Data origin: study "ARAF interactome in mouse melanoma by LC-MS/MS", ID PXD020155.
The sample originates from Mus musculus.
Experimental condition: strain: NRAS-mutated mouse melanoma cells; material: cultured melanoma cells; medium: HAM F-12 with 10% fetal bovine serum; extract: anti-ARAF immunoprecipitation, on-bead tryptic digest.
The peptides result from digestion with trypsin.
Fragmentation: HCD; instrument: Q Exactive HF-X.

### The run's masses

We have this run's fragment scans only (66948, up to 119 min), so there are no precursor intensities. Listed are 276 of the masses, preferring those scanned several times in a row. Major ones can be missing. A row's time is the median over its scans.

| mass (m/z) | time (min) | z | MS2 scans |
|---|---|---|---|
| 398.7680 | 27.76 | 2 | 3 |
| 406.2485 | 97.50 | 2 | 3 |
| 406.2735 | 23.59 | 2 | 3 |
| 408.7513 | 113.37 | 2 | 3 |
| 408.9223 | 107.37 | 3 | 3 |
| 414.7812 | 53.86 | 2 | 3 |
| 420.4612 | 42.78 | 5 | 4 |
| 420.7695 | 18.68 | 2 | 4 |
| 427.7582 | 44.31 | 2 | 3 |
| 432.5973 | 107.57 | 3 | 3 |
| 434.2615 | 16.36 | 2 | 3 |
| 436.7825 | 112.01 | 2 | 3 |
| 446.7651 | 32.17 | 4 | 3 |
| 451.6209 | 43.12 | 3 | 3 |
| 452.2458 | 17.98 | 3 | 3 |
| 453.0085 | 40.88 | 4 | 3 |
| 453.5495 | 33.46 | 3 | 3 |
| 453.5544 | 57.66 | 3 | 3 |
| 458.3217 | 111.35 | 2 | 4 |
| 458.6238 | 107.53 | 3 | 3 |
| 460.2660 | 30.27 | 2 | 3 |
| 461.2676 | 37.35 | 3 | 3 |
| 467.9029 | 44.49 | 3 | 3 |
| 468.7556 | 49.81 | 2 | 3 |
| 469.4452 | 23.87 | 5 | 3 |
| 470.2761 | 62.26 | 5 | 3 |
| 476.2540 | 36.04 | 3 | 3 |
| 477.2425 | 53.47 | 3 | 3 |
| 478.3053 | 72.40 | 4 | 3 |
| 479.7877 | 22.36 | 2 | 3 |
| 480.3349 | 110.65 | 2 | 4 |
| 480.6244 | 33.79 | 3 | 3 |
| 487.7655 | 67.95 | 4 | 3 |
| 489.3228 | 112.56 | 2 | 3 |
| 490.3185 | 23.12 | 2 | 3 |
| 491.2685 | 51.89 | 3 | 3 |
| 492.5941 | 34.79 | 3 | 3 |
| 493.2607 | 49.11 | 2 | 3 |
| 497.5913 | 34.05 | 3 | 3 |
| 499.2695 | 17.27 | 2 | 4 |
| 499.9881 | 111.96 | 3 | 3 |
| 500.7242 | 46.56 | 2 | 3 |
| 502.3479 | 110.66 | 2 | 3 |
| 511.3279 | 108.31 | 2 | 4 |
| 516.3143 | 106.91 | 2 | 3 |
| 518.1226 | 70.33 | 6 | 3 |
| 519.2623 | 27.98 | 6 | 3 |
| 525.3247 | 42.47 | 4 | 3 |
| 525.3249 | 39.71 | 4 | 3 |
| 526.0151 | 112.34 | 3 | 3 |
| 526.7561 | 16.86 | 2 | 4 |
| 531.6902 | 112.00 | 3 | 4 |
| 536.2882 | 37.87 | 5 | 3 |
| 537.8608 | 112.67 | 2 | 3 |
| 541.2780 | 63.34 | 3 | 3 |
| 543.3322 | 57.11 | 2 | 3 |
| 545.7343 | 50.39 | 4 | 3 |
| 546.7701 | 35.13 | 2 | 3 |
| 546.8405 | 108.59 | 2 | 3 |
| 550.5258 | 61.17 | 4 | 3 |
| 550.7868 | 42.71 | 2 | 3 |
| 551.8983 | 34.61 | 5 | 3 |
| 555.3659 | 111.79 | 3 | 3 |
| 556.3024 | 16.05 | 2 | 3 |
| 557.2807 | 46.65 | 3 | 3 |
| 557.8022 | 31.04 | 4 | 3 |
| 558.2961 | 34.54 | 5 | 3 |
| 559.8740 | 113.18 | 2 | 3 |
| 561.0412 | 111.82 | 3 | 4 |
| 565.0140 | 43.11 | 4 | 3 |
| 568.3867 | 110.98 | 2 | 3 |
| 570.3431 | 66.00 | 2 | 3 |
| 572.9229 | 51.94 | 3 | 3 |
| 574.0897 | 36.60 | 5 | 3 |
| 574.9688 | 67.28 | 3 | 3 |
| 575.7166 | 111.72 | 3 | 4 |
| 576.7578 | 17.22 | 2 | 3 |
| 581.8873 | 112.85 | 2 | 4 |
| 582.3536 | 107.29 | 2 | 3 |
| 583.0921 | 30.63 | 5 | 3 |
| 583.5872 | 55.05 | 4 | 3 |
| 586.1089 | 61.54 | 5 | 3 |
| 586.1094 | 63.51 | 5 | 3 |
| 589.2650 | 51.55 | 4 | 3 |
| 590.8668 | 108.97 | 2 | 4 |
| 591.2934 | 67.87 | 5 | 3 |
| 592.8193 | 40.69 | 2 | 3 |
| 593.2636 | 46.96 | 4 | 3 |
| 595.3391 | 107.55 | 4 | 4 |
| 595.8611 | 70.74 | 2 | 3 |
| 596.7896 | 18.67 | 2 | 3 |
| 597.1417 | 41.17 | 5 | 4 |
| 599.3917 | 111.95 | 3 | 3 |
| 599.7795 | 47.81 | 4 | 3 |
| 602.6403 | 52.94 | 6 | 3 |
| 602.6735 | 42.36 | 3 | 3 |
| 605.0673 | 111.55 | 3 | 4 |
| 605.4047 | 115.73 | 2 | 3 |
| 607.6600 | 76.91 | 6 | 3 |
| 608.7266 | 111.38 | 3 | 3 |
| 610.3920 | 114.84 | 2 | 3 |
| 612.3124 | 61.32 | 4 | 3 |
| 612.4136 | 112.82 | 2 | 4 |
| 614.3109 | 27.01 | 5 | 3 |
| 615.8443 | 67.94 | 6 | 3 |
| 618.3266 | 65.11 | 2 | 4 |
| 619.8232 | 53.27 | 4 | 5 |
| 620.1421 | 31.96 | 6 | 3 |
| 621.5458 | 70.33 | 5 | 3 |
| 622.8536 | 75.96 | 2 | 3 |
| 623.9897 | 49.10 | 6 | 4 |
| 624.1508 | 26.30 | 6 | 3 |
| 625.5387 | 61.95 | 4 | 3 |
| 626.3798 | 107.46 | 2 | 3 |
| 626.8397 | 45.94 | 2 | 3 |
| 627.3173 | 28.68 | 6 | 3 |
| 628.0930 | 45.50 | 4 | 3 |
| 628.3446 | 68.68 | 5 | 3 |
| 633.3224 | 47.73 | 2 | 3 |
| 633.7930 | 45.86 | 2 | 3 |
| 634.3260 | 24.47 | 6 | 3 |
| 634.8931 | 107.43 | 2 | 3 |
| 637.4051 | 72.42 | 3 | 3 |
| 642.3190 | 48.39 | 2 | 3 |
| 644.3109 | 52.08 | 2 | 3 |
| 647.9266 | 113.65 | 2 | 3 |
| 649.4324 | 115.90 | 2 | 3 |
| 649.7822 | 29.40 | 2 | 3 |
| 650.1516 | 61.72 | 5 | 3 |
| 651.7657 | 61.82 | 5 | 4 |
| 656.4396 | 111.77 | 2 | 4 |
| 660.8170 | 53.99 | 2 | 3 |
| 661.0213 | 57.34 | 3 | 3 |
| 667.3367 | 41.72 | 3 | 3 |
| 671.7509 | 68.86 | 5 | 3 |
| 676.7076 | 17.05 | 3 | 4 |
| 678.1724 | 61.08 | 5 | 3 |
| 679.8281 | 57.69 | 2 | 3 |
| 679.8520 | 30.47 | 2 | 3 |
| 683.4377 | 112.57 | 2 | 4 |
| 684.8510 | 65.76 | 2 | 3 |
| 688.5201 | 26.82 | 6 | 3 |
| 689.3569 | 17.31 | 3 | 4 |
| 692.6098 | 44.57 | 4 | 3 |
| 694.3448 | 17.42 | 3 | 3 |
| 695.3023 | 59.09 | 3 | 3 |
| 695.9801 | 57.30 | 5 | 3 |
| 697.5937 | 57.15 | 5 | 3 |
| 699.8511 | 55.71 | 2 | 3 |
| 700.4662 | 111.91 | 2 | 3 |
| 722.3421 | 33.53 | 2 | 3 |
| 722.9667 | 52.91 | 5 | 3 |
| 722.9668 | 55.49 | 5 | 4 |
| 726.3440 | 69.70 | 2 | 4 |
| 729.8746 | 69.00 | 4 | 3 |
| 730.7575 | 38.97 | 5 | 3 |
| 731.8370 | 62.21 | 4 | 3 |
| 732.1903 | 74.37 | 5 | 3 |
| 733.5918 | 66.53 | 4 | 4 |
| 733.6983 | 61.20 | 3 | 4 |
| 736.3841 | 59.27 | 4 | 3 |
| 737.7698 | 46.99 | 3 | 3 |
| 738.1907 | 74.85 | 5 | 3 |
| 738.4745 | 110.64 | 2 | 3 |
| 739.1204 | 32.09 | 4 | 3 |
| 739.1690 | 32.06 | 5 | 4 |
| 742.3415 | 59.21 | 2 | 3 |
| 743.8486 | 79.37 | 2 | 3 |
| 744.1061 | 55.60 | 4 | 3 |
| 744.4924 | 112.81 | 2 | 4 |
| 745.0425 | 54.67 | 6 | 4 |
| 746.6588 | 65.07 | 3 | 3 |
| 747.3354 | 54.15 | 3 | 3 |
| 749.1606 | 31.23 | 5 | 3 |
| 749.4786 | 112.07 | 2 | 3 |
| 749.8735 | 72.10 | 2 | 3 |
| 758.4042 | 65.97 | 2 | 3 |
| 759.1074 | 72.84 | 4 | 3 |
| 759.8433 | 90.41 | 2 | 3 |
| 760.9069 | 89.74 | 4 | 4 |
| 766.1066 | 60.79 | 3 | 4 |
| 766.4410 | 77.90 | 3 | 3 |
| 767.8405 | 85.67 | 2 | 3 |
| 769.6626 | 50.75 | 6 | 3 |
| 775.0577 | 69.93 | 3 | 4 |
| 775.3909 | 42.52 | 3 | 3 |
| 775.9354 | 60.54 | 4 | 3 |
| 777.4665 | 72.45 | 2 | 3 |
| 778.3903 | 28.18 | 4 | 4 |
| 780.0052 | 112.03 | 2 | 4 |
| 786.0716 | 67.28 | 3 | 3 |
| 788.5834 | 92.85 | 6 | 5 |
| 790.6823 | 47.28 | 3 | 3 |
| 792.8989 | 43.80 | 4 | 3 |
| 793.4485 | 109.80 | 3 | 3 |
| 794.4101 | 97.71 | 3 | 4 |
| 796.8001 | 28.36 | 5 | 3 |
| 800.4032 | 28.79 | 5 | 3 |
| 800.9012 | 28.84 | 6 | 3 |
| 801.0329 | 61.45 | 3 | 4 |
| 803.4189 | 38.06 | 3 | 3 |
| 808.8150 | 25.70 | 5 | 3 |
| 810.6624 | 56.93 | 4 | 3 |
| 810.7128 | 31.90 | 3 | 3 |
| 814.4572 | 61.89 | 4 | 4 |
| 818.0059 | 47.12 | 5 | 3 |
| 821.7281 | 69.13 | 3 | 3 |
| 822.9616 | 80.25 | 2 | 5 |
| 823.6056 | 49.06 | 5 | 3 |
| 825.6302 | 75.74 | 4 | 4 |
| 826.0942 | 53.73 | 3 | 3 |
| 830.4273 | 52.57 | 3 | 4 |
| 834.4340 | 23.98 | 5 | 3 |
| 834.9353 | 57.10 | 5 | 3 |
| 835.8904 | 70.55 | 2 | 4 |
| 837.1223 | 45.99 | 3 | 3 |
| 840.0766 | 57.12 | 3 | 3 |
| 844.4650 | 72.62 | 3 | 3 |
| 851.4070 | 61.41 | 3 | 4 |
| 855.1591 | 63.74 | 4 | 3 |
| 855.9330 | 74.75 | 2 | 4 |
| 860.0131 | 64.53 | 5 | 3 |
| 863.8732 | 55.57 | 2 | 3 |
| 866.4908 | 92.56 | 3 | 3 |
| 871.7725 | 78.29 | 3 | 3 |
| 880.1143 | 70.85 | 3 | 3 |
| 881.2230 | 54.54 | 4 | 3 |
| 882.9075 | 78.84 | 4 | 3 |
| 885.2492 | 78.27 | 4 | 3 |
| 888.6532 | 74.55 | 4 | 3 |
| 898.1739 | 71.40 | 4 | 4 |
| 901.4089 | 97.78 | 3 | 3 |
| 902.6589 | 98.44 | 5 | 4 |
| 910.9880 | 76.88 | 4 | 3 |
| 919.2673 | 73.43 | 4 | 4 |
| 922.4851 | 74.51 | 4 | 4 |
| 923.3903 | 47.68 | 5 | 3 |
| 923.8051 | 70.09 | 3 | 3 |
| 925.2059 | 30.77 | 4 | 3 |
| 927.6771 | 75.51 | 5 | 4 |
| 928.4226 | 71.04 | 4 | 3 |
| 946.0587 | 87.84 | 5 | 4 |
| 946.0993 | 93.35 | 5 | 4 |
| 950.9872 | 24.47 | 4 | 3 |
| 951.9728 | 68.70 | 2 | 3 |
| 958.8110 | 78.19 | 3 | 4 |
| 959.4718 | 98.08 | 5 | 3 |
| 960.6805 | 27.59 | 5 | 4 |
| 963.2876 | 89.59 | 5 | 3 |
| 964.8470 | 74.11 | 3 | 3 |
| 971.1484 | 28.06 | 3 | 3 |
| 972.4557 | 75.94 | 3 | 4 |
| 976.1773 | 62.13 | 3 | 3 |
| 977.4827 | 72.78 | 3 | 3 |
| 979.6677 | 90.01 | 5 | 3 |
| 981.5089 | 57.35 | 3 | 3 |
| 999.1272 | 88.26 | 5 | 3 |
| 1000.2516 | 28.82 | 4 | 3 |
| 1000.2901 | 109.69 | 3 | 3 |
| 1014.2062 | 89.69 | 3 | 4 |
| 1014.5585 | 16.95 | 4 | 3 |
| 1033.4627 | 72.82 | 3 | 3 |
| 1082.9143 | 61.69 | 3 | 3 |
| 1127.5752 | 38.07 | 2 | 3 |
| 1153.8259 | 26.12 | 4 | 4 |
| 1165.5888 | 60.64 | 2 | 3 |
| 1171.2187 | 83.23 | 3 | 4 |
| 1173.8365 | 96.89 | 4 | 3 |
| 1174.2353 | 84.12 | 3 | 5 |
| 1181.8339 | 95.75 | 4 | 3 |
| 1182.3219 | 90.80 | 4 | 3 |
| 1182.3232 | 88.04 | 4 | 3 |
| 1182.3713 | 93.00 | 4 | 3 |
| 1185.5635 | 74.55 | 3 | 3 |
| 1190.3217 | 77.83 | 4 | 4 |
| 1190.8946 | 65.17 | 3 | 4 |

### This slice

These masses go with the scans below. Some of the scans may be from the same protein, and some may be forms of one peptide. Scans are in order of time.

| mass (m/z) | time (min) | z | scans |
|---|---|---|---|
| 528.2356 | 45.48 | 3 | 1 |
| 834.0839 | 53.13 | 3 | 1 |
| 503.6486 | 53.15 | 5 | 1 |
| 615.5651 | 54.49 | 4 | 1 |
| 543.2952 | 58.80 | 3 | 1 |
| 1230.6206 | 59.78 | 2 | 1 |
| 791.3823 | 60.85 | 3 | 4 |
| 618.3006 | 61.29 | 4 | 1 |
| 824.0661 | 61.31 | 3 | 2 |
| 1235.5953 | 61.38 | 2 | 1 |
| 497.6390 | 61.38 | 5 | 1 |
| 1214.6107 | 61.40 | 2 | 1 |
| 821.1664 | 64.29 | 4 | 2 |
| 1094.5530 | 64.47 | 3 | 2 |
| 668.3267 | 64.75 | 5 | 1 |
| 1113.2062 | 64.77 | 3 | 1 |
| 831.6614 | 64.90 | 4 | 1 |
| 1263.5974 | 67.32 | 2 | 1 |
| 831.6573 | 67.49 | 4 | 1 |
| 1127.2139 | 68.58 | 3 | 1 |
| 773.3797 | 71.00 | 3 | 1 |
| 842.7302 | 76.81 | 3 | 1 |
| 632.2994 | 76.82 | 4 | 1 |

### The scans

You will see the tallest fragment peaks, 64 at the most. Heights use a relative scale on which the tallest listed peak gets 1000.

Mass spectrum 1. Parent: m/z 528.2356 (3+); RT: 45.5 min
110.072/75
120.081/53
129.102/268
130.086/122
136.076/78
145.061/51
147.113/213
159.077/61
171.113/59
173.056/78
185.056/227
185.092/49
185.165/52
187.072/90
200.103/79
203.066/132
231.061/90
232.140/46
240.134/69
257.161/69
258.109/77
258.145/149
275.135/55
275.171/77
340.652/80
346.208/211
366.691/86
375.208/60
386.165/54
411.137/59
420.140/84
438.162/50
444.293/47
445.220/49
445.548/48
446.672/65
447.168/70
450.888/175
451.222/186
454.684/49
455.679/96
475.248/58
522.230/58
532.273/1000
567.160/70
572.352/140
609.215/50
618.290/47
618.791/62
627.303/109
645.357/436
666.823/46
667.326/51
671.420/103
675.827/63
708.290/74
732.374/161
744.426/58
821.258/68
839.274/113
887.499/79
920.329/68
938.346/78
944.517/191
Leading candidate: DDPSQSANVLGEAQK + an aluminium ion in place of three protons (+23.958 Da) (site open)
Probability correct: 90%
Source protein: Immunoglobulin G-binding protein A (spa, P38507, Staphylococcus aureus), a common contaminant
Ions assigned:
129.102 → y1-H2O
130.086 → y1-NH3
147.113 → y1
257.161 → y2-H2O
258.109 → internal-GEA
258.145 → y2-NH3
275.171 → y2
346.208 → y3
386.165 → internal-GEAQ
475.248 → y4
522.230 → precursor-H2O+++
532.273 → y5
567.160 → b5
645.357 → y6
744.426 → y7
821.258 → b8-H2O
839.274 → b8
920.329 → b9-H2O
938.346 → b9

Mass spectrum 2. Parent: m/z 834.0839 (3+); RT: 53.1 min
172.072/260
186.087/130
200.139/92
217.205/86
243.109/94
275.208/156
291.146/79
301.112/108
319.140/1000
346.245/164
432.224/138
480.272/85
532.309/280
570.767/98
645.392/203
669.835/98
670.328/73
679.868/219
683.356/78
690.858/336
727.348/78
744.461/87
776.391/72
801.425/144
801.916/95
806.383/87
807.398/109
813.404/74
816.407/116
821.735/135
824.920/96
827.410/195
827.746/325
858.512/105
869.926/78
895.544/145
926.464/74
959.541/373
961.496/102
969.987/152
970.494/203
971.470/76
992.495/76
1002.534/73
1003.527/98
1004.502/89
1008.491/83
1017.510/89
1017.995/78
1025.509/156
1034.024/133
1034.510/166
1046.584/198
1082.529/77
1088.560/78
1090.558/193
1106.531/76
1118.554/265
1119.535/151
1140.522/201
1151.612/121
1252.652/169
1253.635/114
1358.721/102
Leading candidate: NGFIQSLKDDPSQSTNVLGEAKK + an aluminium ion in place of three protons (+23.958 Da) (site open)
Probability correct: 90%
Source protein: Immunoglobulin G-binding protein A (spa, P38507, Staphylococcus aureus), a common contaminant
Ions assigned:
172.072 → b2
275.208 → y2
291.146 → a3
319.140 → b3
346.245 → y3
432.224 → b4
532.309 → y5
645.392 → y6
679.868 → y13++
744.461 → y7
1003.527 → b9
1046.584 → y10
1358.721 → y13

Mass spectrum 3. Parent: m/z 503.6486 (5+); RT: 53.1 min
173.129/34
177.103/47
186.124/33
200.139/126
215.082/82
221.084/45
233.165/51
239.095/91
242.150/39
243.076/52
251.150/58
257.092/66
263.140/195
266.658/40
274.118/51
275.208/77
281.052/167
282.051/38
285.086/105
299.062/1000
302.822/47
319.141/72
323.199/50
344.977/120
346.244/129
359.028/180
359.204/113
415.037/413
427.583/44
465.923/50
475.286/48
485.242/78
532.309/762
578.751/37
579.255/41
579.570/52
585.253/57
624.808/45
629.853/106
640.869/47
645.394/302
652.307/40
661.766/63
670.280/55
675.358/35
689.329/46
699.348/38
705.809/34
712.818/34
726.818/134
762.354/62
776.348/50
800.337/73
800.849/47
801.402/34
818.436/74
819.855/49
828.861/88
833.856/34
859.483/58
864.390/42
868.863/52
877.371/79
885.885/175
Leading candidate: NGFIQSLKDDPSQSTNVLGEAKK with a calcium ion in place of two protons (+37.947 Da); the site is not settled
Probability correct: 40%
Source protein: Immunoglobulin G-binding protein A (spa, P38507, Staphylococcus aureus), a common contaminant, if the peptide is right
Ions assigned:
266.658 → y5++
275.208 → y2
319.141 → b3
323.199 → y6++
346.244 → y3
475.286 → y4
532.309 → y5
578.751 → b10++
579.255 → b10++ M+1
645.394 → y6
819.855 → b15-H2O++
828.861 → b15++
877.371 → b16-NH3++
885.885 → b16++

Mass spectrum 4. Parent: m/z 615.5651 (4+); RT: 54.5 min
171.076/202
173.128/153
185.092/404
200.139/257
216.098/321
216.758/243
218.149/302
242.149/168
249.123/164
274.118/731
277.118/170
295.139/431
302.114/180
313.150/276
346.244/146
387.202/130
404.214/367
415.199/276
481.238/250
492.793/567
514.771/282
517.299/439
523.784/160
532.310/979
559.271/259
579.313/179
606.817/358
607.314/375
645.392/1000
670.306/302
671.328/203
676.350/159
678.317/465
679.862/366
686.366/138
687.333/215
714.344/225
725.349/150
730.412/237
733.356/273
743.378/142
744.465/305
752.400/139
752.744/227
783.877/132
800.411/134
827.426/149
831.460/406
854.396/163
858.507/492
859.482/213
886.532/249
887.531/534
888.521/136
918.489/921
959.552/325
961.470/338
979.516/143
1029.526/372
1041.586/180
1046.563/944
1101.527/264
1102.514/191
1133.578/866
Compared with scan 2, the neutral mass is about 41.00 Da lighter. Recurring here: that scan's y3, y5, y6, y7 and y13++.
Leading candidate: N(-17.03)GFIQSLKDDPSQSTNVLGEAKK
Probability correct: 65%
Competing matches: NGFIQ(-17.03)SLKDDPSQSTNVLGEAKK (5%)
Source protein: Immunoglobulin G-binding protein A (spa, P38507, Staphylococcus aureus), a common contaminant, if the peptide is right
Ions assigned (first sequence):
274.118 → a3
295.139 → internal-PSQ-H2O
302.114 → b3
313.150 → internal-PSQ
346.244 → y3
387.202 → a4
415.199 → b4
532.310 → y5
579.313 → y11-NH3++
645.392 → y6
679.862 → y13++
725.349 → b7-H2O
743.378 → b7
744.465 → y7
858.507 → y8
959.552 → y9
1101.527 → b10

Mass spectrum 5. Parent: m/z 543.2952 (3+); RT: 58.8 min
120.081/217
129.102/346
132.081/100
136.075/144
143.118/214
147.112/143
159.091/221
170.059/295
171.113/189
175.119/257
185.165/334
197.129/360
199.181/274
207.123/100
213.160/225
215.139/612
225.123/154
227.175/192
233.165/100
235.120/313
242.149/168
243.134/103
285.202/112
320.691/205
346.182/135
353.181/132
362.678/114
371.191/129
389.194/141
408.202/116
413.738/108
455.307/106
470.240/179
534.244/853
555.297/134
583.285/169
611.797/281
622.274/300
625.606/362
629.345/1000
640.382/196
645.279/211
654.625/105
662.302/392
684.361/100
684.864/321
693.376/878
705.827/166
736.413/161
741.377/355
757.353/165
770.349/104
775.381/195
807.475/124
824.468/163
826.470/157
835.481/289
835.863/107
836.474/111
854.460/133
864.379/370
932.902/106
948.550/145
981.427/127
Leading candidate: ELQGLRGVLQGMNGR
Probability correct: 99%
Source protein: EMILIN-1 (Emilin1, Q99K41)
Ions assigned:
143.118 → internal-GL-CO
171.113 → internal-GL
175.119 → y1
185.165 → internal-VL-CO
213.160 → internal-VL
215.139 → a2
225.123 → b2-H2O
242.149 → internal-LQ
243.134 → b2
346.182 → y3
353.181 → b3-H2O
371.191 → b3
534.244 → y5
629.345 → y12++
645.279 → y6-NH3
662.302 → y6
684.864 → y13-NH3++
693.376 → y13++
736.413 → b7-H2O
775.381 → y7
835.481 → b8-H2O

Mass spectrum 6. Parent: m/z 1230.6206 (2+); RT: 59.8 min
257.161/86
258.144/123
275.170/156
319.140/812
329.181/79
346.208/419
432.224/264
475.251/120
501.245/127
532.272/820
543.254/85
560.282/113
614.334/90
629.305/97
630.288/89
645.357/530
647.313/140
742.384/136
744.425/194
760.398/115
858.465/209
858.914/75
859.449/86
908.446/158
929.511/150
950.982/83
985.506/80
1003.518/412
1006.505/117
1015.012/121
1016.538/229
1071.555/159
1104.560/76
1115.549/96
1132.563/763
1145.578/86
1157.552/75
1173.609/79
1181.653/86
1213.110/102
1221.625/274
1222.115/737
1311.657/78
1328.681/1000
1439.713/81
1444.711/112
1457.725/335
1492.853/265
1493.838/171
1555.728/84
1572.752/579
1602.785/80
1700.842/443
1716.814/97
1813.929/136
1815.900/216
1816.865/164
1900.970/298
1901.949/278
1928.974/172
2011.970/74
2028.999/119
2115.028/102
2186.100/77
Leading candidate: no peptide assigned

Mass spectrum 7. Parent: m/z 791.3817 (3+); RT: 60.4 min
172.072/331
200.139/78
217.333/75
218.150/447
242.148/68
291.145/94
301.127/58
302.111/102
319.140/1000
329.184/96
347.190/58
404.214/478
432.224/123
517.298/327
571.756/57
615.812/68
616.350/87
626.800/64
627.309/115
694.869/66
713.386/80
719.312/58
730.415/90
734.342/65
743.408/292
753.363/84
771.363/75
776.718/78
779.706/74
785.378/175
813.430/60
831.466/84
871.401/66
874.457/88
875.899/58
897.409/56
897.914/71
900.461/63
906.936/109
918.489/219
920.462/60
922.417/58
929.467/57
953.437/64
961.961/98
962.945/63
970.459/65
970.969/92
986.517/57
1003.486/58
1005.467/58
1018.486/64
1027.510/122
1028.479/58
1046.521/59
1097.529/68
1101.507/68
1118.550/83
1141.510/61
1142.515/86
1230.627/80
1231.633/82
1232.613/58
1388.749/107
Against scan 2, this peptide measures about 128.11 Da lighter. The peaks in common include that scan's b2, b3 and b4. Shifted by that mass, divided by the ion's charge: scan 2's y6 to 517.298 (y5 here), y10 to 918.489 (y9 here), y13 to 1230.627 (y12 here), y13++ to 615.812 (y12++ here).
Leading candidate: NGFIQSLKDDPSQSTNVLGEAK with an aluminium ion in place of three protons (+23.958 Da) (unlocalised)
Probability correct: 90%
Source protein: Immunoglobulin G-binding protein A (spa, P38507, Staphylococcus aureus), a common contaminant
Ions assigned:
172.072 → b2
200.139 → y2-H2O
218.150 → y2
242.148 → internal-IQ
291.145 → a3
301.127 → b3-H2O
302.111 → b3-NH3
319.140 → b3
329.184 → y3-H2O
347.190 → y3
404.214 → y4
432.224 → b4
517.298 → y5
571.756 → b10++
615.812 → y12++
713.386 → y7-NH3
719.312 → b13-NH3++
730.415 → y7
753.363 → y21+++
785.378 → precursor-H2O+++
831.466 → y8
897.914 → y17-H2O++
900.461 → y9-H2O
906.936 → y17++
918.489 → y9
961.961 → y18-H2O++
970.969 → y18++
1018.486 → y19-H2O++
1027.510 → y19++
1142.515 → b10
1230.627 → y12
1231.633 → y12 M+1

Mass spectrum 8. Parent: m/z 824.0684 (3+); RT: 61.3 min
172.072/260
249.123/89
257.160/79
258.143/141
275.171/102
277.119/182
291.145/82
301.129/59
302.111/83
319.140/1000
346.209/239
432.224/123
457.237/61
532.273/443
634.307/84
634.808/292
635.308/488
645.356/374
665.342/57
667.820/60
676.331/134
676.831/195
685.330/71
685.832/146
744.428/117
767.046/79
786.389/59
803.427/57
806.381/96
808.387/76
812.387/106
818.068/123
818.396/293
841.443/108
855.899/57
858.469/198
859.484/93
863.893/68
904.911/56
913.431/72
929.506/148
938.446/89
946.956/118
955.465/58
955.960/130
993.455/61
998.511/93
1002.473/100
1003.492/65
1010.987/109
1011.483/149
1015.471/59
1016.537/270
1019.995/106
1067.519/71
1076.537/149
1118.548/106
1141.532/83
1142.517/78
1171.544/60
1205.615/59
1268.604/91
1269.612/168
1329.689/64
Against scan 1, this peptide measures about 887.50 Da heavier. Recurring here: scan 1's y2, y3, y5, y6 and y7.
Leading candidate: NGFIQSLKDDPSQSANVLGEAQK with an aluminium ion in place of three protons (+23.958 Da) (unlocalised)
Probability correct: 90%
Source protein: Immunoglobulin G-binding protein A (spa, P38507, Staphylococcus aureus), a common contaminant
Ions assigned:
172.072 → b2
257.160 → y2-H2O
258.143 → y2-NH3
275.171 → y2
291.145 → a3
301.129 → b3-H2O
302.111 → b3-NH3
319.140 → b3
346.209 → y3
432.224 → b4
457.237 → y4-H2O
532.273 → y5
645.356 → y6
744.428 → y7
767.046 → y21+++
818.068 → precursor-H2O+++
818.396 → precursor-NH3+++
841.443 → y8-NH3
855.899 → y16++
858.469 → y8
863.893 → b16++
904.911 → b17-NH3++
913.431 → b17++
929.506 → y9
946.956 → y18-H2O++
955.960 → y18++
1010.987 → y19-H2O++
1011.483 → y19-NH3++
1016.537 → y10
1019.995 → y19++
1067.519 → y20-H2O++
1076.537 → y20++
1142.517 → b10

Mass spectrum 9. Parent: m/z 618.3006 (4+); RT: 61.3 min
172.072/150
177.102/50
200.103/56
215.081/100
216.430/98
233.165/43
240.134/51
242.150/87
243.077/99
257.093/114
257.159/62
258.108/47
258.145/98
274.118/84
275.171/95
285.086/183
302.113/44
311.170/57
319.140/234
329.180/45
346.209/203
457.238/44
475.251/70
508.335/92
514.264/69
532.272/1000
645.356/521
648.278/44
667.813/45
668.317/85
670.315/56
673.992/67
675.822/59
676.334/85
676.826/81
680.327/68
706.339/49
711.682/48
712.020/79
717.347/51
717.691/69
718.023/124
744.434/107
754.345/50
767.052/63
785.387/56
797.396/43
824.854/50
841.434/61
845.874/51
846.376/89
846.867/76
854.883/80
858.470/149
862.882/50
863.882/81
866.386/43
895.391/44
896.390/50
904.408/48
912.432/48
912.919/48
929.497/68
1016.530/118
The same neutral mass as scan 8, at another charge and at about the same time. Shared peaks include that scan's y3, y5, y6, y7, y8, y9, y10 and y21+++.
Leading candidate: NGFIQSLKDDPSQSANVLGEAQK plus an aluminium ion in place of three protons (+23.958 Da), site not determined
Probability correct: 90%
Source protein: Immunoglobulin G-binding protein A (spa, P38507, Staphylococcus aureus), a common contaminant
Ions assigned:
172.072 → b2
200.103 → internal-AQ
242.150 → internal-IQ
257.159 → y2-H2O
258.108 → internal-GEA
258.145 → y2-NH3
275.171 → y2
302.113 → b3-NH3
319.140 → b3
329.180 → y3-NH3
346.209 → y3
457.238 → y4-H2O
475.251 → y4
514.264 → y5-H2O
532.272 → y5
645.356 → y6
680.327 → y19+++
718.023 → y20+++
744.434 → y7
767.052 → y21+++
841.434 → y8-NH3
854.883 → b16-H2O++
858.470 → y8
863.882 → b16++
904.408 → b17-H2O++
912.432 → y17++
929.497 → y9
1016.530 → y10

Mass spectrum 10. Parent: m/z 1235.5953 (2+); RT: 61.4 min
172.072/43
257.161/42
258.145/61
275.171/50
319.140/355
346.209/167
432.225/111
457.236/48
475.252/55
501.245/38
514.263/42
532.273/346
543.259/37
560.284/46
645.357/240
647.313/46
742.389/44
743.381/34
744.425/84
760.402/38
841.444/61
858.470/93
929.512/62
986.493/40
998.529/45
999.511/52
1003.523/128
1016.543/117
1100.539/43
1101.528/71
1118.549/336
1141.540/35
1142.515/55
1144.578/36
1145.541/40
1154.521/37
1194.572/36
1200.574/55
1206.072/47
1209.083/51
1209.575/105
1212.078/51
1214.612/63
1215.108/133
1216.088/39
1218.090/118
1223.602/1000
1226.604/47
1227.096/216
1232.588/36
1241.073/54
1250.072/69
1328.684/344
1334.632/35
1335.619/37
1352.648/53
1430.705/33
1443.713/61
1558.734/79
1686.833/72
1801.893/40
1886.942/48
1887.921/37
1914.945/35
The same neutral mass as scan 9, in a different charge state and at about the same time. A modification may sit on another residue here, which would move the fragments between the two sites. Recurring here: that scan's y3, y4, y5, y6, y7, y8, y9 and y10.
Leading candidate: NGFIQSLKDDPSQSANVLGEAQK, carrying an aluminium ion in place of three protons (+23.958 Da) at an undetermined site
Probability correct: 90%
Source protein: Immunoglobulin G-binding protein A (spa, P38507, Staphylococcus aureus), a common contaminant
Ions assigned:
172.072 → b2
257.161 → y2-H2O
258.145 → y2-NH3
275.171 → y2
319.140 → b3
346.209 → y3
432.225 → b4
475.252 → y4
514.263 → y5-H2O
532.273 → y5
543.259 → b5-NH3
560.284 → b5
645.357 → y6
647.313 → b6
742.389 → b7-H2O
743.381 → b7-NH3
744.425 → y7
760.402 → b7
841.444 → y8-NH3
858.470 → y8
929.512 → y9
986.493 → b9-NH3
998.529 → y10-H2O
999.511 → y10-NH3
1003.523 → b9
1016.543 → y10
1141.540 → y21-NH3++
1142.515 → b10
1214.612 → y12-NH3
1328.684 → y13

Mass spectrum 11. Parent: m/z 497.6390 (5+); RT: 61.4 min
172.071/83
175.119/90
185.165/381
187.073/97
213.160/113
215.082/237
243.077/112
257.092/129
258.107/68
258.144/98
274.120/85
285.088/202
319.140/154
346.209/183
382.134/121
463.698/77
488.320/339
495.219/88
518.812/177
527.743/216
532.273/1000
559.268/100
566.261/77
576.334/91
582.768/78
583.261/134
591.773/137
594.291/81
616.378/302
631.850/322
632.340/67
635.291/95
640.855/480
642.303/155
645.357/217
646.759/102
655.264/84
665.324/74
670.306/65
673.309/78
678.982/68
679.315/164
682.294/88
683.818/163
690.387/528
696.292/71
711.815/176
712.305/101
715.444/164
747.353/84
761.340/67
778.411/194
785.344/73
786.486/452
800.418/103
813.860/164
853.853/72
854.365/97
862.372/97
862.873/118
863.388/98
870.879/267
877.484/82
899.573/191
Leading candidate: unidentified

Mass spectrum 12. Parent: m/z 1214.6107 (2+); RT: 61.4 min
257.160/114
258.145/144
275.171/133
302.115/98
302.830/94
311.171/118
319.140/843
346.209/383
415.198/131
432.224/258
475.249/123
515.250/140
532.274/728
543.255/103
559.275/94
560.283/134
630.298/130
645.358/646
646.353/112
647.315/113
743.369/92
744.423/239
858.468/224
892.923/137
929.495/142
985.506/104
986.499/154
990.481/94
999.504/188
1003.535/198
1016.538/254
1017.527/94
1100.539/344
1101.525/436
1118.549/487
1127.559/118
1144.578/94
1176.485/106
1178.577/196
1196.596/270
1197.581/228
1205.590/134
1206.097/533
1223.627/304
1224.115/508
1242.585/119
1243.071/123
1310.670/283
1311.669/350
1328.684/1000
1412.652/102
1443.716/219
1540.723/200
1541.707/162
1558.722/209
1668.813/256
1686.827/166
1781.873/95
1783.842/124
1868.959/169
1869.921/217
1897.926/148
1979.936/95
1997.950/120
Leading candidate: no reliable match

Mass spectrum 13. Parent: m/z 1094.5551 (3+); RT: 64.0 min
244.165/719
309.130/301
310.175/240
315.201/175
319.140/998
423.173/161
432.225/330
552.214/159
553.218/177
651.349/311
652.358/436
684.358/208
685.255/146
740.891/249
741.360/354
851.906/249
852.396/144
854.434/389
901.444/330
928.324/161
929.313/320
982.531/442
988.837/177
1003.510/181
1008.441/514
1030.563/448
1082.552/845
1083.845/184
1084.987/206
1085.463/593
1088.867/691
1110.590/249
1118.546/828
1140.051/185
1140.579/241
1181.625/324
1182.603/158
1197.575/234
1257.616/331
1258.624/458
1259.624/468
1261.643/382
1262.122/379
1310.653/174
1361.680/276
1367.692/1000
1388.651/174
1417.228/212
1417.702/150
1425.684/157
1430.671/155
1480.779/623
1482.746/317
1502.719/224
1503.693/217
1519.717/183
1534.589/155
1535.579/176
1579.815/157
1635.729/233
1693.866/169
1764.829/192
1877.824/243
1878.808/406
Against scan 8, the neutral mass is about 811.46 Da heavier. Recurring here: that scan's b3 and b4. Shifted by that mass, divided by the ion's charge: scan 8's y16++ to 1261.643 (y24++ here), y18++ to 1361.680 (y26++ here).
Leading candidate: NGFIQSLKDDPSQSANVLGEAQKLND(-18.01)SQAPK
Probability correct: 60%
Competing matches: NGFIQSLKDDPSQSANVLGEAQKLNDS(-18.01)QAPK (25%)
Source protein: Immunoglobulin G-binding protein A (spa, P38507, Staphylococcus aureus), a common contaminant
Ions assigned (first sequence):
244.165 → y2
315.201 → y3
319.140 → b3
432.225 → b4
684.358 → y13++
740.891 → y14++
741.360 → y7
851.906 → b16++
854.434 → y8
901.444 → b17++
982.531 → y9
1003.510 → b9
1082.552 → y21++
1088.867 → precursor-NH3+++
1110.590 → y10
1118.546 → b10
1140.051 → y22++
1181.625 → y11
1197.575 → y23++
1261.643 → y24++
1262.122 → b24-H2O++
1310.653 → y12
1361.680 → y26++
1367.692 → y13
1430.671 → b13
1480.779 → y14
1519.717 → b29++
1579.815 → y15
1693.866 → y16

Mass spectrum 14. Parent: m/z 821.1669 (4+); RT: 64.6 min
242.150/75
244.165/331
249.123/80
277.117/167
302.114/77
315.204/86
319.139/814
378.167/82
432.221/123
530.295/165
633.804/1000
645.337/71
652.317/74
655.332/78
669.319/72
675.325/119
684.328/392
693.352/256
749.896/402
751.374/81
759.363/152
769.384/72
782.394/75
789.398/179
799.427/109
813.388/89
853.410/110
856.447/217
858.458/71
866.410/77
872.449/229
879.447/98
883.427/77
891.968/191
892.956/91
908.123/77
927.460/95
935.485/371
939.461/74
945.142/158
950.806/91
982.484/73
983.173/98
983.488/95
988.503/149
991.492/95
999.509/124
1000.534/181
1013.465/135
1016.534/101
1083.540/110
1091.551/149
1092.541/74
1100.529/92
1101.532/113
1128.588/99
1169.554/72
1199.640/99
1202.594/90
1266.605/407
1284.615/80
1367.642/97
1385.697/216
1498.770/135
Leading candidate: NGFIQSLKD(-18.01)DPSQSANVLGEAQKLNDSQAPK
Probability correct: 35%
Competing matches: NGFIQSLKDD(-18.01)PSQSANVLGEAQKLNDSQAPK (35%); NGFIQS(-18.01)LKDDPSQSANVLGEAQKLNDSQAPK (15%)
Source protein: Immunoglobulin G-binding protein A (spa, P38507, Staphylococcus aureus), a common contaminant
Ions assigned (first sequence):
242.150 → internal-IQ
244.165 → y2
302.114 → b3-NH3
315.204 → y3
319.139 → b3
432.221 → b4
530.295 → y5
633.804 → b12-H2O++
693.352 → y13++
749.896 → y14++
759.363 → y7
799.427 → y15++
856.447 → y16++
872.449 → y8
883.427 → b17-H2O++
891.968 → y17++
908.123 → y26+++
935.485 → y18++
950.806 → y27+++
988.503 → y28+++
999.509 → y19++
1000.534 → y9
1091.551 → y21++
1100.529 → b10
1101.532 → b10 M+1
1128.588 → y10
1199.640 → y11
1266.605 → b12-H2O
1284.615 → b12
1385.697 → y13
1498.770 → y14

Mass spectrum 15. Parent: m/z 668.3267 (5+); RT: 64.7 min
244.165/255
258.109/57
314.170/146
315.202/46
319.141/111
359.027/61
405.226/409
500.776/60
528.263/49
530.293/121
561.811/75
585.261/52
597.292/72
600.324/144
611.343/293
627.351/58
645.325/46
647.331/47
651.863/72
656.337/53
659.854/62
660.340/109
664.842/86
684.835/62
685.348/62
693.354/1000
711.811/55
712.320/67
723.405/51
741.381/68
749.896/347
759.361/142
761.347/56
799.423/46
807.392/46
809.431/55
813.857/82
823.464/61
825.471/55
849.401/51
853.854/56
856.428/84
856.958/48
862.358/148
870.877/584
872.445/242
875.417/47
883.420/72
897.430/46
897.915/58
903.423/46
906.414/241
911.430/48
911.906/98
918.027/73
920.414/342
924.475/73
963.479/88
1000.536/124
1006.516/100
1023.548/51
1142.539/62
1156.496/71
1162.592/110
Leading candidate: NGFIQSLKDDPSQSANVLGEAQKLNDSQAPK + a potassium ion in place of a proton (+37.956 Da) (site open)
Probability correct: 90%
Source protein: Immunoglobulin G-binding protein A (spa, P38507, Staphylococcus aureus), a common contaminant
Ions assigned:
244.165 → y2
258.109 → internal-GEA
315.202 → y3
319.141 → b3
500.776 → y9++
530.293 → y5
585.261 → internal-PSQSAN
600.324 → y11++
645.325 → y6
656.337 → y12-NH3++
664.842 → y12++
684.835 → y13-NH3++
693.354 → y13++
741.381 → y14-NH3++
749.896 → y14++
759.361 → y7
799.423 → y15++
813.857 → b15++
862.358 → b16-NH3++
870.877 → b16++
872.445 → y8
911.906 → b17-NH3++
920.414 → b17++
1000.536 → y9
1156.496 → b10

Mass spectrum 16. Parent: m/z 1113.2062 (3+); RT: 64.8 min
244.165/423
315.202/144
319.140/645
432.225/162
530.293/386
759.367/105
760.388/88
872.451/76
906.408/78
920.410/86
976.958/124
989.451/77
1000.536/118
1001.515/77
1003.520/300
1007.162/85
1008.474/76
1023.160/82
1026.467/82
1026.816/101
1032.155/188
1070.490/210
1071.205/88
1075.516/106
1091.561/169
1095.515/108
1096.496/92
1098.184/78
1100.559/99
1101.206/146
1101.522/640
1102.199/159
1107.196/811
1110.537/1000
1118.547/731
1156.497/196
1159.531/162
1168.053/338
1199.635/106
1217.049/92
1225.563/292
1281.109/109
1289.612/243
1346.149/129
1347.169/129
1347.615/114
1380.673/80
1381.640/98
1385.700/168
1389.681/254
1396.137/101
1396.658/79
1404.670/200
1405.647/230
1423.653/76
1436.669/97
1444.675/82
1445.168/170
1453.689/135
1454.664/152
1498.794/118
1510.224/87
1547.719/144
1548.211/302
Leading candidate: unidentified

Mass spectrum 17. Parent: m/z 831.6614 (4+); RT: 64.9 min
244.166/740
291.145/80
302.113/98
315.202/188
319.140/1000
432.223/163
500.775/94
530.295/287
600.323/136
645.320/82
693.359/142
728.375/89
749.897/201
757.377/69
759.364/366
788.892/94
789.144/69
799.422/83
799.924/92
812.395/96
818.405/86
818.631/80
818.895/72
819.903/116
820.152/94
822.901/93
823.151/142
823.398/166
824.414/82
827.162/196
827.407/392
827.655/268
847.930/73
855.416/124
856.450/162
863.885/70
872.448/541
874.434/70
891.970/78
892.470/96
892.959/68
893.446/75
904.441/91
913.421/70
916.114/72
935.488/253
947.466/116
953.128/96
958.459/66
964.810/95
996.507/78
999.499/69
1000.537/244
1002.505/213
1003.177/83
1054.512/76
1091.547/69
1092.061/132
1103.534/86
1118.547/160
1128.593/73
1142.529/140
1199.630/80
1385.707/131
Against scan 8, the neutral mass is about 853.43 Da heavier. Recurring here: scan 8's b3, b4, b16++ and b17++. Moved by the same mass: scan 8's y2 to 1128.593 (y10 here), y3 to 1199.630 (y11 here), y5 to 1385.707 (y13 here).
Leading candidate: NGFIQSLKDDPSQSANVLGEAQKLNDSQAPK with an aluminium ion in place of three protons (+23.958 Da) (unlocalised)
Probability correct: 90%
Source protein: Immunoglobulin G-binding protein A (spa, P38507, Staphylococcus aureus), a common contaminant
Ions assigned:
244.166 → y2
291.145 → a3
302.113 → b3-NH3
315.202 → y3
319.140 → b3
432.223 → b4
500.775 → y9++
530.295 → y5
600.323 → y11++
645.320 → y6
693.359 → y13++
749.897 → y14++
759.364 → y7
788.892 → y29++++
789.144 → y29++++ M+1
799.422 → y15++
799.924 → y15++ M+1
827.162 → precursor-H2O++++
827.407 → precursor-NH3++++
827.655 → precursor-NH3++++ M+1
847.930 → y16-NH3++
855.416 → y24+++
856.450 → y16++
863.885 → b16++
872.448 → y8
891.970 → y17++
892.470 → y17++ M+1
913.421 → b17++
935.488 → y18++
964.810 → y27+++
1000.537 → y9
1002.505 → y28+++
1091.547 → y21++
1128.593 → y10
1199.630 → y11
1385.707 → y13

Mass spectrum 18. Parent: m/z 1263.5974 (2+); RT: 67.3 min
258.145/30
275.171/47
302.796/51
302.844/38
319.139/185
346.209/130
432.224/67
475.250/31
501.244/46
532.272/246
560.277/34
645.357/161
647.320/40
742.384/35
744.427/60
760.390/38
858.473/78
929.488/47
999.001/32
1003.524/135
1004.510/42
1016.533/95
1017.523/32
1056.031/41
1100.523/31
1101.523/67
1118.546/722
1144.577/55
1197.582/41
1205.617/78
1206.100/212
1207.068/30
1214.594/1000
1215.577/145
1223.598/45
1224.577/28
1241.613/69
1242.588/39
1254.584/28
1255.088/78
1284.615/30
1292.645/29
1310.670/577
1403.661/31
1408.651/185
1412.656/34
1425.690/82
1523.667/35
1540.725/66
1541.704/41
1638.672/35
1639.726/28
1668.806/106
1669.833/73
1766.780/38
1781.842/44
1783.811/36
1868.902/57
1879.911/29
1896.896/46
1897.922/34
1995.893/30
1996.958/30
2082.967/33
Compared with scan 8, this peptide measures about 56.00 Da heavier. Shared peaks include that scan's y2, y3, y5, y6, y7, y8, y9 and y10.
Leading candidate: NGFIQSLKDDPS(+79.97)QSANVLGEAQK
Probability correct: 98%
Source protein: Immunoglobulin G-binding protein A (spa, P38507, Staphylococcus aureus), a common contaminant
Ions assigned:
258.145 → y2-NH3
275.171 → y2
319.139 → b3
346.209 → y3
432.224 → b4
475.250 → y4
532.272 → y5
560.277 → b5
645.357 → y6
647.320 → b6
742.384 → b7-H2O
744.427 → y7
760.390 → b7
858.473 → y8
929.488 → y9
999.001 → y19-H3PO4++
1003.524 → b9
1016.533 → y10
1100.523 → b10-H2O
1101.523 → b10-NH3
1118.546 → b10
1144.577 → y11
1197.582 → b11-H2O
1214.594 → precursor-H3PO4++
1215.577 → b11
1254.584 → precursor-H2O++
1255.088 → precursor-NH3++
1284.615 → b12-H3PO4
1310.670 → y13-H3PO4
1408.651 → y13
1412.656 → b13-H3PO4
1425.690 → y14-H3PO4
1523.667 → y14
1540.725 → y15-H3PO4
1638.672 → y15
1668.806 → y16-H3PO4
1766.780 → y16
1868.902 → y18-H3PO4
1879.911 → y17
1996.958 → y19-H3PO4

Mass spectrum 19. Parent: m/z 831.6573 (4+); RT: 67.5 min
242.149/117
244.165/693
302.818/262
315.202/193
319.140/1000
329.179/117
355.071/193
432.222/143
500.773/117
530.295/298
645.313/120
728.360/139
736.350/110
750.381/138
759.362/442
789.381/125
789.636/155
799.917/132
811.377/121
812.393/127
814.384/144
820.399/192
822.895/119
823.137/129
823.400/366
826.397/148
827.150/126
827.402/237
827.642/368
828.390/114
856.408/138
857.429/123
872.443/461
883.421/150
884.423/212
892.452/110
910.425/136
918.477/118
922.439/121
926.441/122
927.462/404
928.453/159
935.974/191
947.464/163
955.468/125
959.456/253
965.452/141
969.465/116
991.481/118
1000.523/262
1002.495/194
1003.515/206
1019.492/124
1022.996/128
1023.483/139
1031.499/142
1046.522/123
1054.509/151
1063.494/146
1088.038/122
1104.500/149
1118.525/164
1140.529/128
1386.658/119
Leading candidate: NGFIQSLKDDPSQSANVLGEAQKLNDSQAPK + an aluminium ion in place of three protons (+23.958 Da) (site open)
Probability correct: 40%
Source protein: Immunoglobulin G-binding protein A (spa, P38507, Staphylococcus aureus), a common contaminant, if the peptide is right
Ions assigned:
244.165 → y2
315.202 → y3
319.140 → b3
329.179 → internal-IQS
432.222 → b4
500.773 → y9++
530.295 → y5
645.313 → y6
759.362 → y7
827.150 → precursor-H2O++++
827.402 → precursor-NH3++++
872.443 → y8
947.464 → y18++
1002.495 → y28+++
1003.515 → b9

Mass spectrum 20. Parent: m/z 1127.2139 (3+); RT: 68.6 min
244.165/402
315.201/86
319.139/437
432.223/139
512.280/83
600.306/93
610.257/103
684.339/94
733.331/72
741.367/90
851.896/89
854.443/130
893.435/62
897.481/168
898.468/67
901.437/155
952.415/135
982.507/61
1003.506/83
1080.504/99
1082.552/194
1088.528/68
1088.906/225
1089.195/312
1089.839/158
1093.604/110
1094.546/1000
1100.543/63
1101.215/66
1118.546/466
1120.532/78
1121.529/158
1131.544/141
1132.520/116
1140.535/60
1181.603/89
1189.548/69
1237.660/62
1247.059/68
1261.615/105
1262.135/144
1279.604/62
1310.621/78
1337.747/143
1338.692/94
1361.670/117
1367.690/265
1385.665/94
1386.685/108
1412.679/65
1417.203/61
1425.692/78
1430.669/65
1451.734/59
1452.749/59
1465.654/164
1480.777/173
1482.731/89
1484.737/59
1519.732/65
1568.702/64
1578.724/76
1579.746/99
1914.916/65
Relative to scan 18, this peptide measures about 853.44 Da heavier. Recurring here: scan 18's b3, b4, b9 and b10.
Leading candidate: NGFIQSLKDDPSQSANVLGEAQKLNDS(+79.97)QAPK
Probability correct: 98%
Source protein: Immunoglobulin G-binding protein A (spa, P38507, Staphylococcus aureus), a common contaminant
Ions assigned:
244.165 → y2
315.201 → y3
319.139 → b3
432.223 → b4
512.280 → y5-H3PO4
610.257 → y5
684.339 → y13-H3PO4++
733.331 → y13++
741.367 → y7-H3PO4
851.896 → b16++
854.443 → y8-H3PO4
901.437 → b17++
952.415 → y8
1003.506 → b9
1080.504 → y9
1082.552 → y21-H3PO4++
1089.195 → y30+++
1094.546 → precursor-H3PO4+++
1100.543 → b10-H2O
1118.546 → b10
1121.529 → precursor-NH3+++
1131.544 → y21++
1261.615 → y11-H2O
1262.135 → b24-H2O++
1279.604 → y11
1310.621 → y24++
1361.670 → y26-H3PO4++
1367.690 → y13-H3PO4
1385.665 → b26++
1412.679 → b13-H2O
1425.692 → y27-H3PO4++
1430.669 → b13
1465.654 → y13
1480.777 → y14-H3PO4
1519.732 → b29-H3PO4++
1568.702 → b29++
1578.724 → y14

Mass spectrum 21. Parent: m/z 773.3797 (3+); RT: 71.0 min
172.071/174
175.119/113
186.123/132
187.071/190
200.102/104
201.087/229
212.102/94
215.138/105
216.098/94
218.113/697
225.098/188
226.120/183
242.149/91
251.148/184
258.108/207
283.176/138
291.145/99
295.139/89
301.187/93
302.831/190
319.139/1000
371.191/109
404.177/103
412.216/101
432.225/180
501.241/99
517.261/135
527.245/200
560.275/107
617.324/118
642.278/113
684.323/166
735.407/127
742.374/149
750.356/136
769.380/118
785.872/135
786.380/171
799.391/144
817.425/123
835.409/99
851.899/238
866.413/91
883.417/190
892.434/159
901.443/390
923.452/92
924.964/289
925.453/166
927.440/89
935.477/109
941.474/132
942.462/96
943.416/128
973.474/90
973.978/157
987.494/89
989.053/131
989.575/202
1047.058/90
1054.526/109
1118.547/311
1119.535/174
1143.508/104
Against scan 10, this peptide measures about 152.06 Da lighter. Recurring here: that scan's b2, b3 and b4.
Leading candidate: NGFIQSLKDDPSQSANVLGEAQ
Probability correct: 90%
Source protein: Immunoglobulin G-binding protein A (spa, P38507, Staphylococcus aureus), a common contaminant
Ions assigned:
172.071 → b2
187.071 → internal-GE
200.102 → y2-H2O
201.087 → y2-NH3
216.098 → internal-QS
218.113 → y2
242.149 → internal-IQ
258.108 → internal-GEA
291.145 → a3
319.139 → b3
371.191 → internal-LGEA
404.177 → y4
432.225 → b4
517.261 → y5
750.356 → b14-H2O++
785.872 → b15-H2O++
786.380 → b15-H2O++ M+1
851.899 → b16++
892.434 → b17-H2O++
901.443 → b17++
1118.547 → b10

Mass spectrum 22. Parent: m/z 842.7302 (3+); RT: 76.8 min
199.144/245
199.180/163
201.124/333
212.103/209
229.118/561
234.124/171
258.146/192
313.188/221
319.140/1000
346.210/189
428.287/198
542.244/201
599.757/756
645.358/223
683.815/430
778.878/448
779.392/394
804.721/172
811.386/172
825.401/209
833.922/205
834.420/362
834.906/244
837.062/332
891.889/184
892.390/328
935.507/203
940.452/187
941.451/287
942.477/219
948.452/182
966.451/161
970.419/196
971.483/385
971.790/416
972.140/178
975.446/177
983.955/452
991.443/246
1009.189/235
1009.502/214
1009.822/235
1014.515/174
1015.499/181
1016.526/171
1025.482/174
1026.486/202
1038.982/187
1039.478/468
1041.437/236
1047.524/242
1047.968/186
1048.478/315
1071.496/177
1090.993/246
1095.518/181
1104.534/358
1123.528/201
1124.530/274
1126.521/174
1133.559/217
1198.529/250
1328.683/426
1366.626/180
Leading candidate: NGFIQS(+79.97)LKDDPSQSANVLGEAQK
Probability correct: 30%
Source protein: Immunoglobulin G-binding protein A (spa, P38507, Staphylococcus aureus), a common contaminant, if the peptide is right
Ions assigned:
258.146 → y2-NH3
319.140 → b3
346.210 → y3
542.244 → b9++
599.757 → b10++
645.358 → y6
804.721 → y22+++
834.906 → y16-H2O++
837.062 → precursor-NH3+++
891.889 → b16++
892.390 → b16++ M+1
975.446 → y18-NH3++
983.955 → y18++
1016.526 → y10
1026.486 → b19++
1038.982 → y19-H2O++
1039.478 → y19-NH3++
1090.993 → b20++
1095.518 → y20-H2O++
1104.534 → y20++
1126.521 → b21++
1198.529 → b10
1328.683 → y13

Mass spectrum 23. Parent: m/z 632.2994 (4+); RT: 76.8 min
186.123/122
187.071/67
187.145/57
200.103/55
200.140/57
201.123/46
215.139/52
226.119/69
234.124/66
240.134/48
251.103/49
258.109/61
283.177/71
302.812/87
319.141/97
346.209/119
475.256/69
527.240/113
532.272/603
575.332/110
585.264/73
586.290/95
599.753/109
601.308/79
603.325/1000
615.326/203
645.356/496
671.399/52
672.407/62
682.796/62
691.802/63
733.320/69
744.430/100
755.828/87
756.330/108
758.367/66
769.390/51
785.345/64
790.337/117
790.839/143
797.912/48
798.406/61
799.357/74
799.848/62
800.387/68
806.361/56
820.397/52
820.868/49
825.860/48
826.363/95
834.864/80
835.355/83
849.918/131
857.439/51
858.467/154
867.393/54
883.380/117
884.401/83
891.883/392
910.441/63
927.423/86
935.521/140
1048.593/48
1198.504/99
The same neutral mass as scan 18, in a different charge state, but 9 min later. A modification may sit on another residue here, which would move the fragments between the two sites. Shared peaks include scan 18's b3, y3, y4, y5, y6, y7 and y8.
Leading candidate: NGFIQS(+79.97)LKDDPSQSANVLGEAQK
Probability correct: 75%
Competing matches: NGFIQSLKDDPS(+79.97)QSANVLGEAQK (15%)
Source protein: Immunoglobulin G-binding protein A (spa, P38507, Staphylococcus aureus), a common contaminant
Ions assigned (first sequence):
187.071 → internal-GE
200.103 → internal-AQ
258.109 → internal-GEA
319.141 → b3
346.209 → y3
475.256 → y4
532.272 → y5
585.264 → internal-PSQSAN
599.753 → b10++
645.356 → y6
682.796 → b12-H2O++
691.802 → b12++
744.430 → y7
755.828 → b13++
756.330 → b13++ M+1
790.337 → b14-H2O++
790.839 → b14-NH3++
799.357 → b14++
825.860 → b15-H2O++
826.363 → b15-NH3++
834.864 → b15++
858.467 → y8
883.380 → b16-NH3++
891.883 → b16++
1198.504 → b10

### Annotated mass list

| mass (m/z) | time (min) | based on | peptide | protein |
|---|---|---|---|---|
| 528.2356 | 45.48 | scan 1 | DDPSQSANVLGEAQK with an aluminium ion in place of three protons (+23.958 Da) (unlocalised) | spa of Staphylococcus aureus, a contaminant |
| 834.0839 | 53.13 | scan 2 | NGFIQSLKDDPSQSTNVLGEAKK with an aluminium ion in place of three protons (+23.958 Da) (unlocalised) | spa of Staphylococcus aureus, a contaminant |
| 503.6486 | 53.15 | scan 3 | NGFIQSLKDDPSQSTNVLGEAKK with a calcium ion in place of two protons (+37.947 Da); the site is not settled (only a guess) | spa of Staphylococcus aureus, a contaminant, if the peptide is right |
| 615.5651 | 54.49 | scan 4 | N(-17.03)GFIQSLKDDPSQSTNVLGEAKK (uncertain) | spa of Staphylococcus aureus, a contaminant, if the peptide is right |
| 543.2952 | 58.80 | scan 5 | ELQGLRGVLQGMNGR | Emilin1 |
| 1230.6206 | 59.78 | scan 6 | unknown | - |
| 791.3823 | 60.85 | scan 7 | NGFIQSLKDDPSQSTNVLGEAK with an aluminium ion in place of three protons (+23.958 Da); the site is not settled | spa of Staphylococcus aureus, a contaminant |
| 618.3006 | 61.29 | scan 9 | NGFIQSLKDDPSQSANVLGEAQK with an aluminium ion in place of three protons (+23.958 Da); the site is not settled | spa of Staphylococcus aureus, a contaminant |
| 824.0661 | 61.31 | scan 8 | NGFIQSLKDDPSQSANVLGEAQK with an aluminium ion in place of three protons (+23.958 Da) (unlocalised) | spa of Staphylococcus aureus, a contaminant |
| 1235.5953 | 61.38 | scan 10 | NGFIQSLKDDPSQSANVLGEAQK with an aluminium ion in place of three protons (+23.958 Da); the site is not settled | spa of Staphylococcus aureus, a contaminant |
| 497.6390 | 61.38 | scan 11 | unknown | - |
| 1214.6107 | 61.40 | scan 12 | unknown | - |
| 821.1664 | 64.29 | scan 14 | NGFIQSLKD(-18.01)DPSQSANVLGEAQKLNDSQAPK (site uncertain) | spa of Staphylococcus aureus, a contaminant |
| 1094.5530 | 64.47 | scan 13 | NGFIQSLKDDPSQSANVLGEAQKLND(-18.01)SQAPK (site uncertain) | spa of Staphylococcus aureus, a contaminant |
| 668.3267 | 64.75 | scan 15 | NGFIQSLKDDPSQSANVLGEAQKLNDSQAPK and a potassium ion in place of a proton (+37.956 Da), position not fixed by the fragments | spa of Staphylococcus aureus, a contaminant |
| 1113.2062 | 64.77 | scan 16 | unknown | - |
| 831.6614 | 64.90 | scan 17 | NGFIQSLKDDPSQSANVLGEAQKLNDSQAPK plus an aluminium ion in place of three protons (+23.958 Da), site not determined | spa of Staphylococcus aureus, a contaminant |
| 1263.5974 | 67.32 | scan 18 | NGFIQSLKDDPS(+79.97)QSANVLGEAQK | spa of Staphylococcus aureus, a contaminant |
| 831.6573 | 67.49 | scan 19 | NGFIQSLKDDPSQSANVLGEAQKLNDSQAPK, carrying an aluminium ion in place of three protons (+23.958 Da) at an undetermined site (only a guess) | spa of Staphylococcus aureus, a contaminant, if the peptide is right |
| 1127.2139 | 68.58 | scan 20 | NGFIQSLKDDPSQSANVLGEAQKLNDS(+79.97)QAPK | spa of Staphylococcus aureus, a contaminant |
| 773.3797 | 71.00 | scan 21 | NGFIQSLKDDPSQSANVLGEAQ | spa of Staphylococcus aureus, a contaminant |
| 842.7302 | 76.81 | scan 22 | NGFIQS(+79.97)LKDDPSQSANVLGEAQK (only a guess) | spa of Staphylococcus aureus, a contaminant, if the peptide is right |
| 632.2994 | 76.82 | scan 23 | NGFIQS(+79.97)LKDDPSQSANVLGEAQK (site uncertain) | spa of Staphylococcus aureus, a contaminant |

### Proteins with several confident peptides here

- Scans 1, 2, 7, 8, 9, 10, 13, 14, 15, 17, 18, 20, 21 and 23: 6 peptides of Immunoglobulin G-binding protein A (spa, P38507, Staphylococcus aureus), a common contaminant. These scans cover residues 62-92 and 123-145 of its 508 residues. Scans 3, 4, 19 and 22 may belong here too.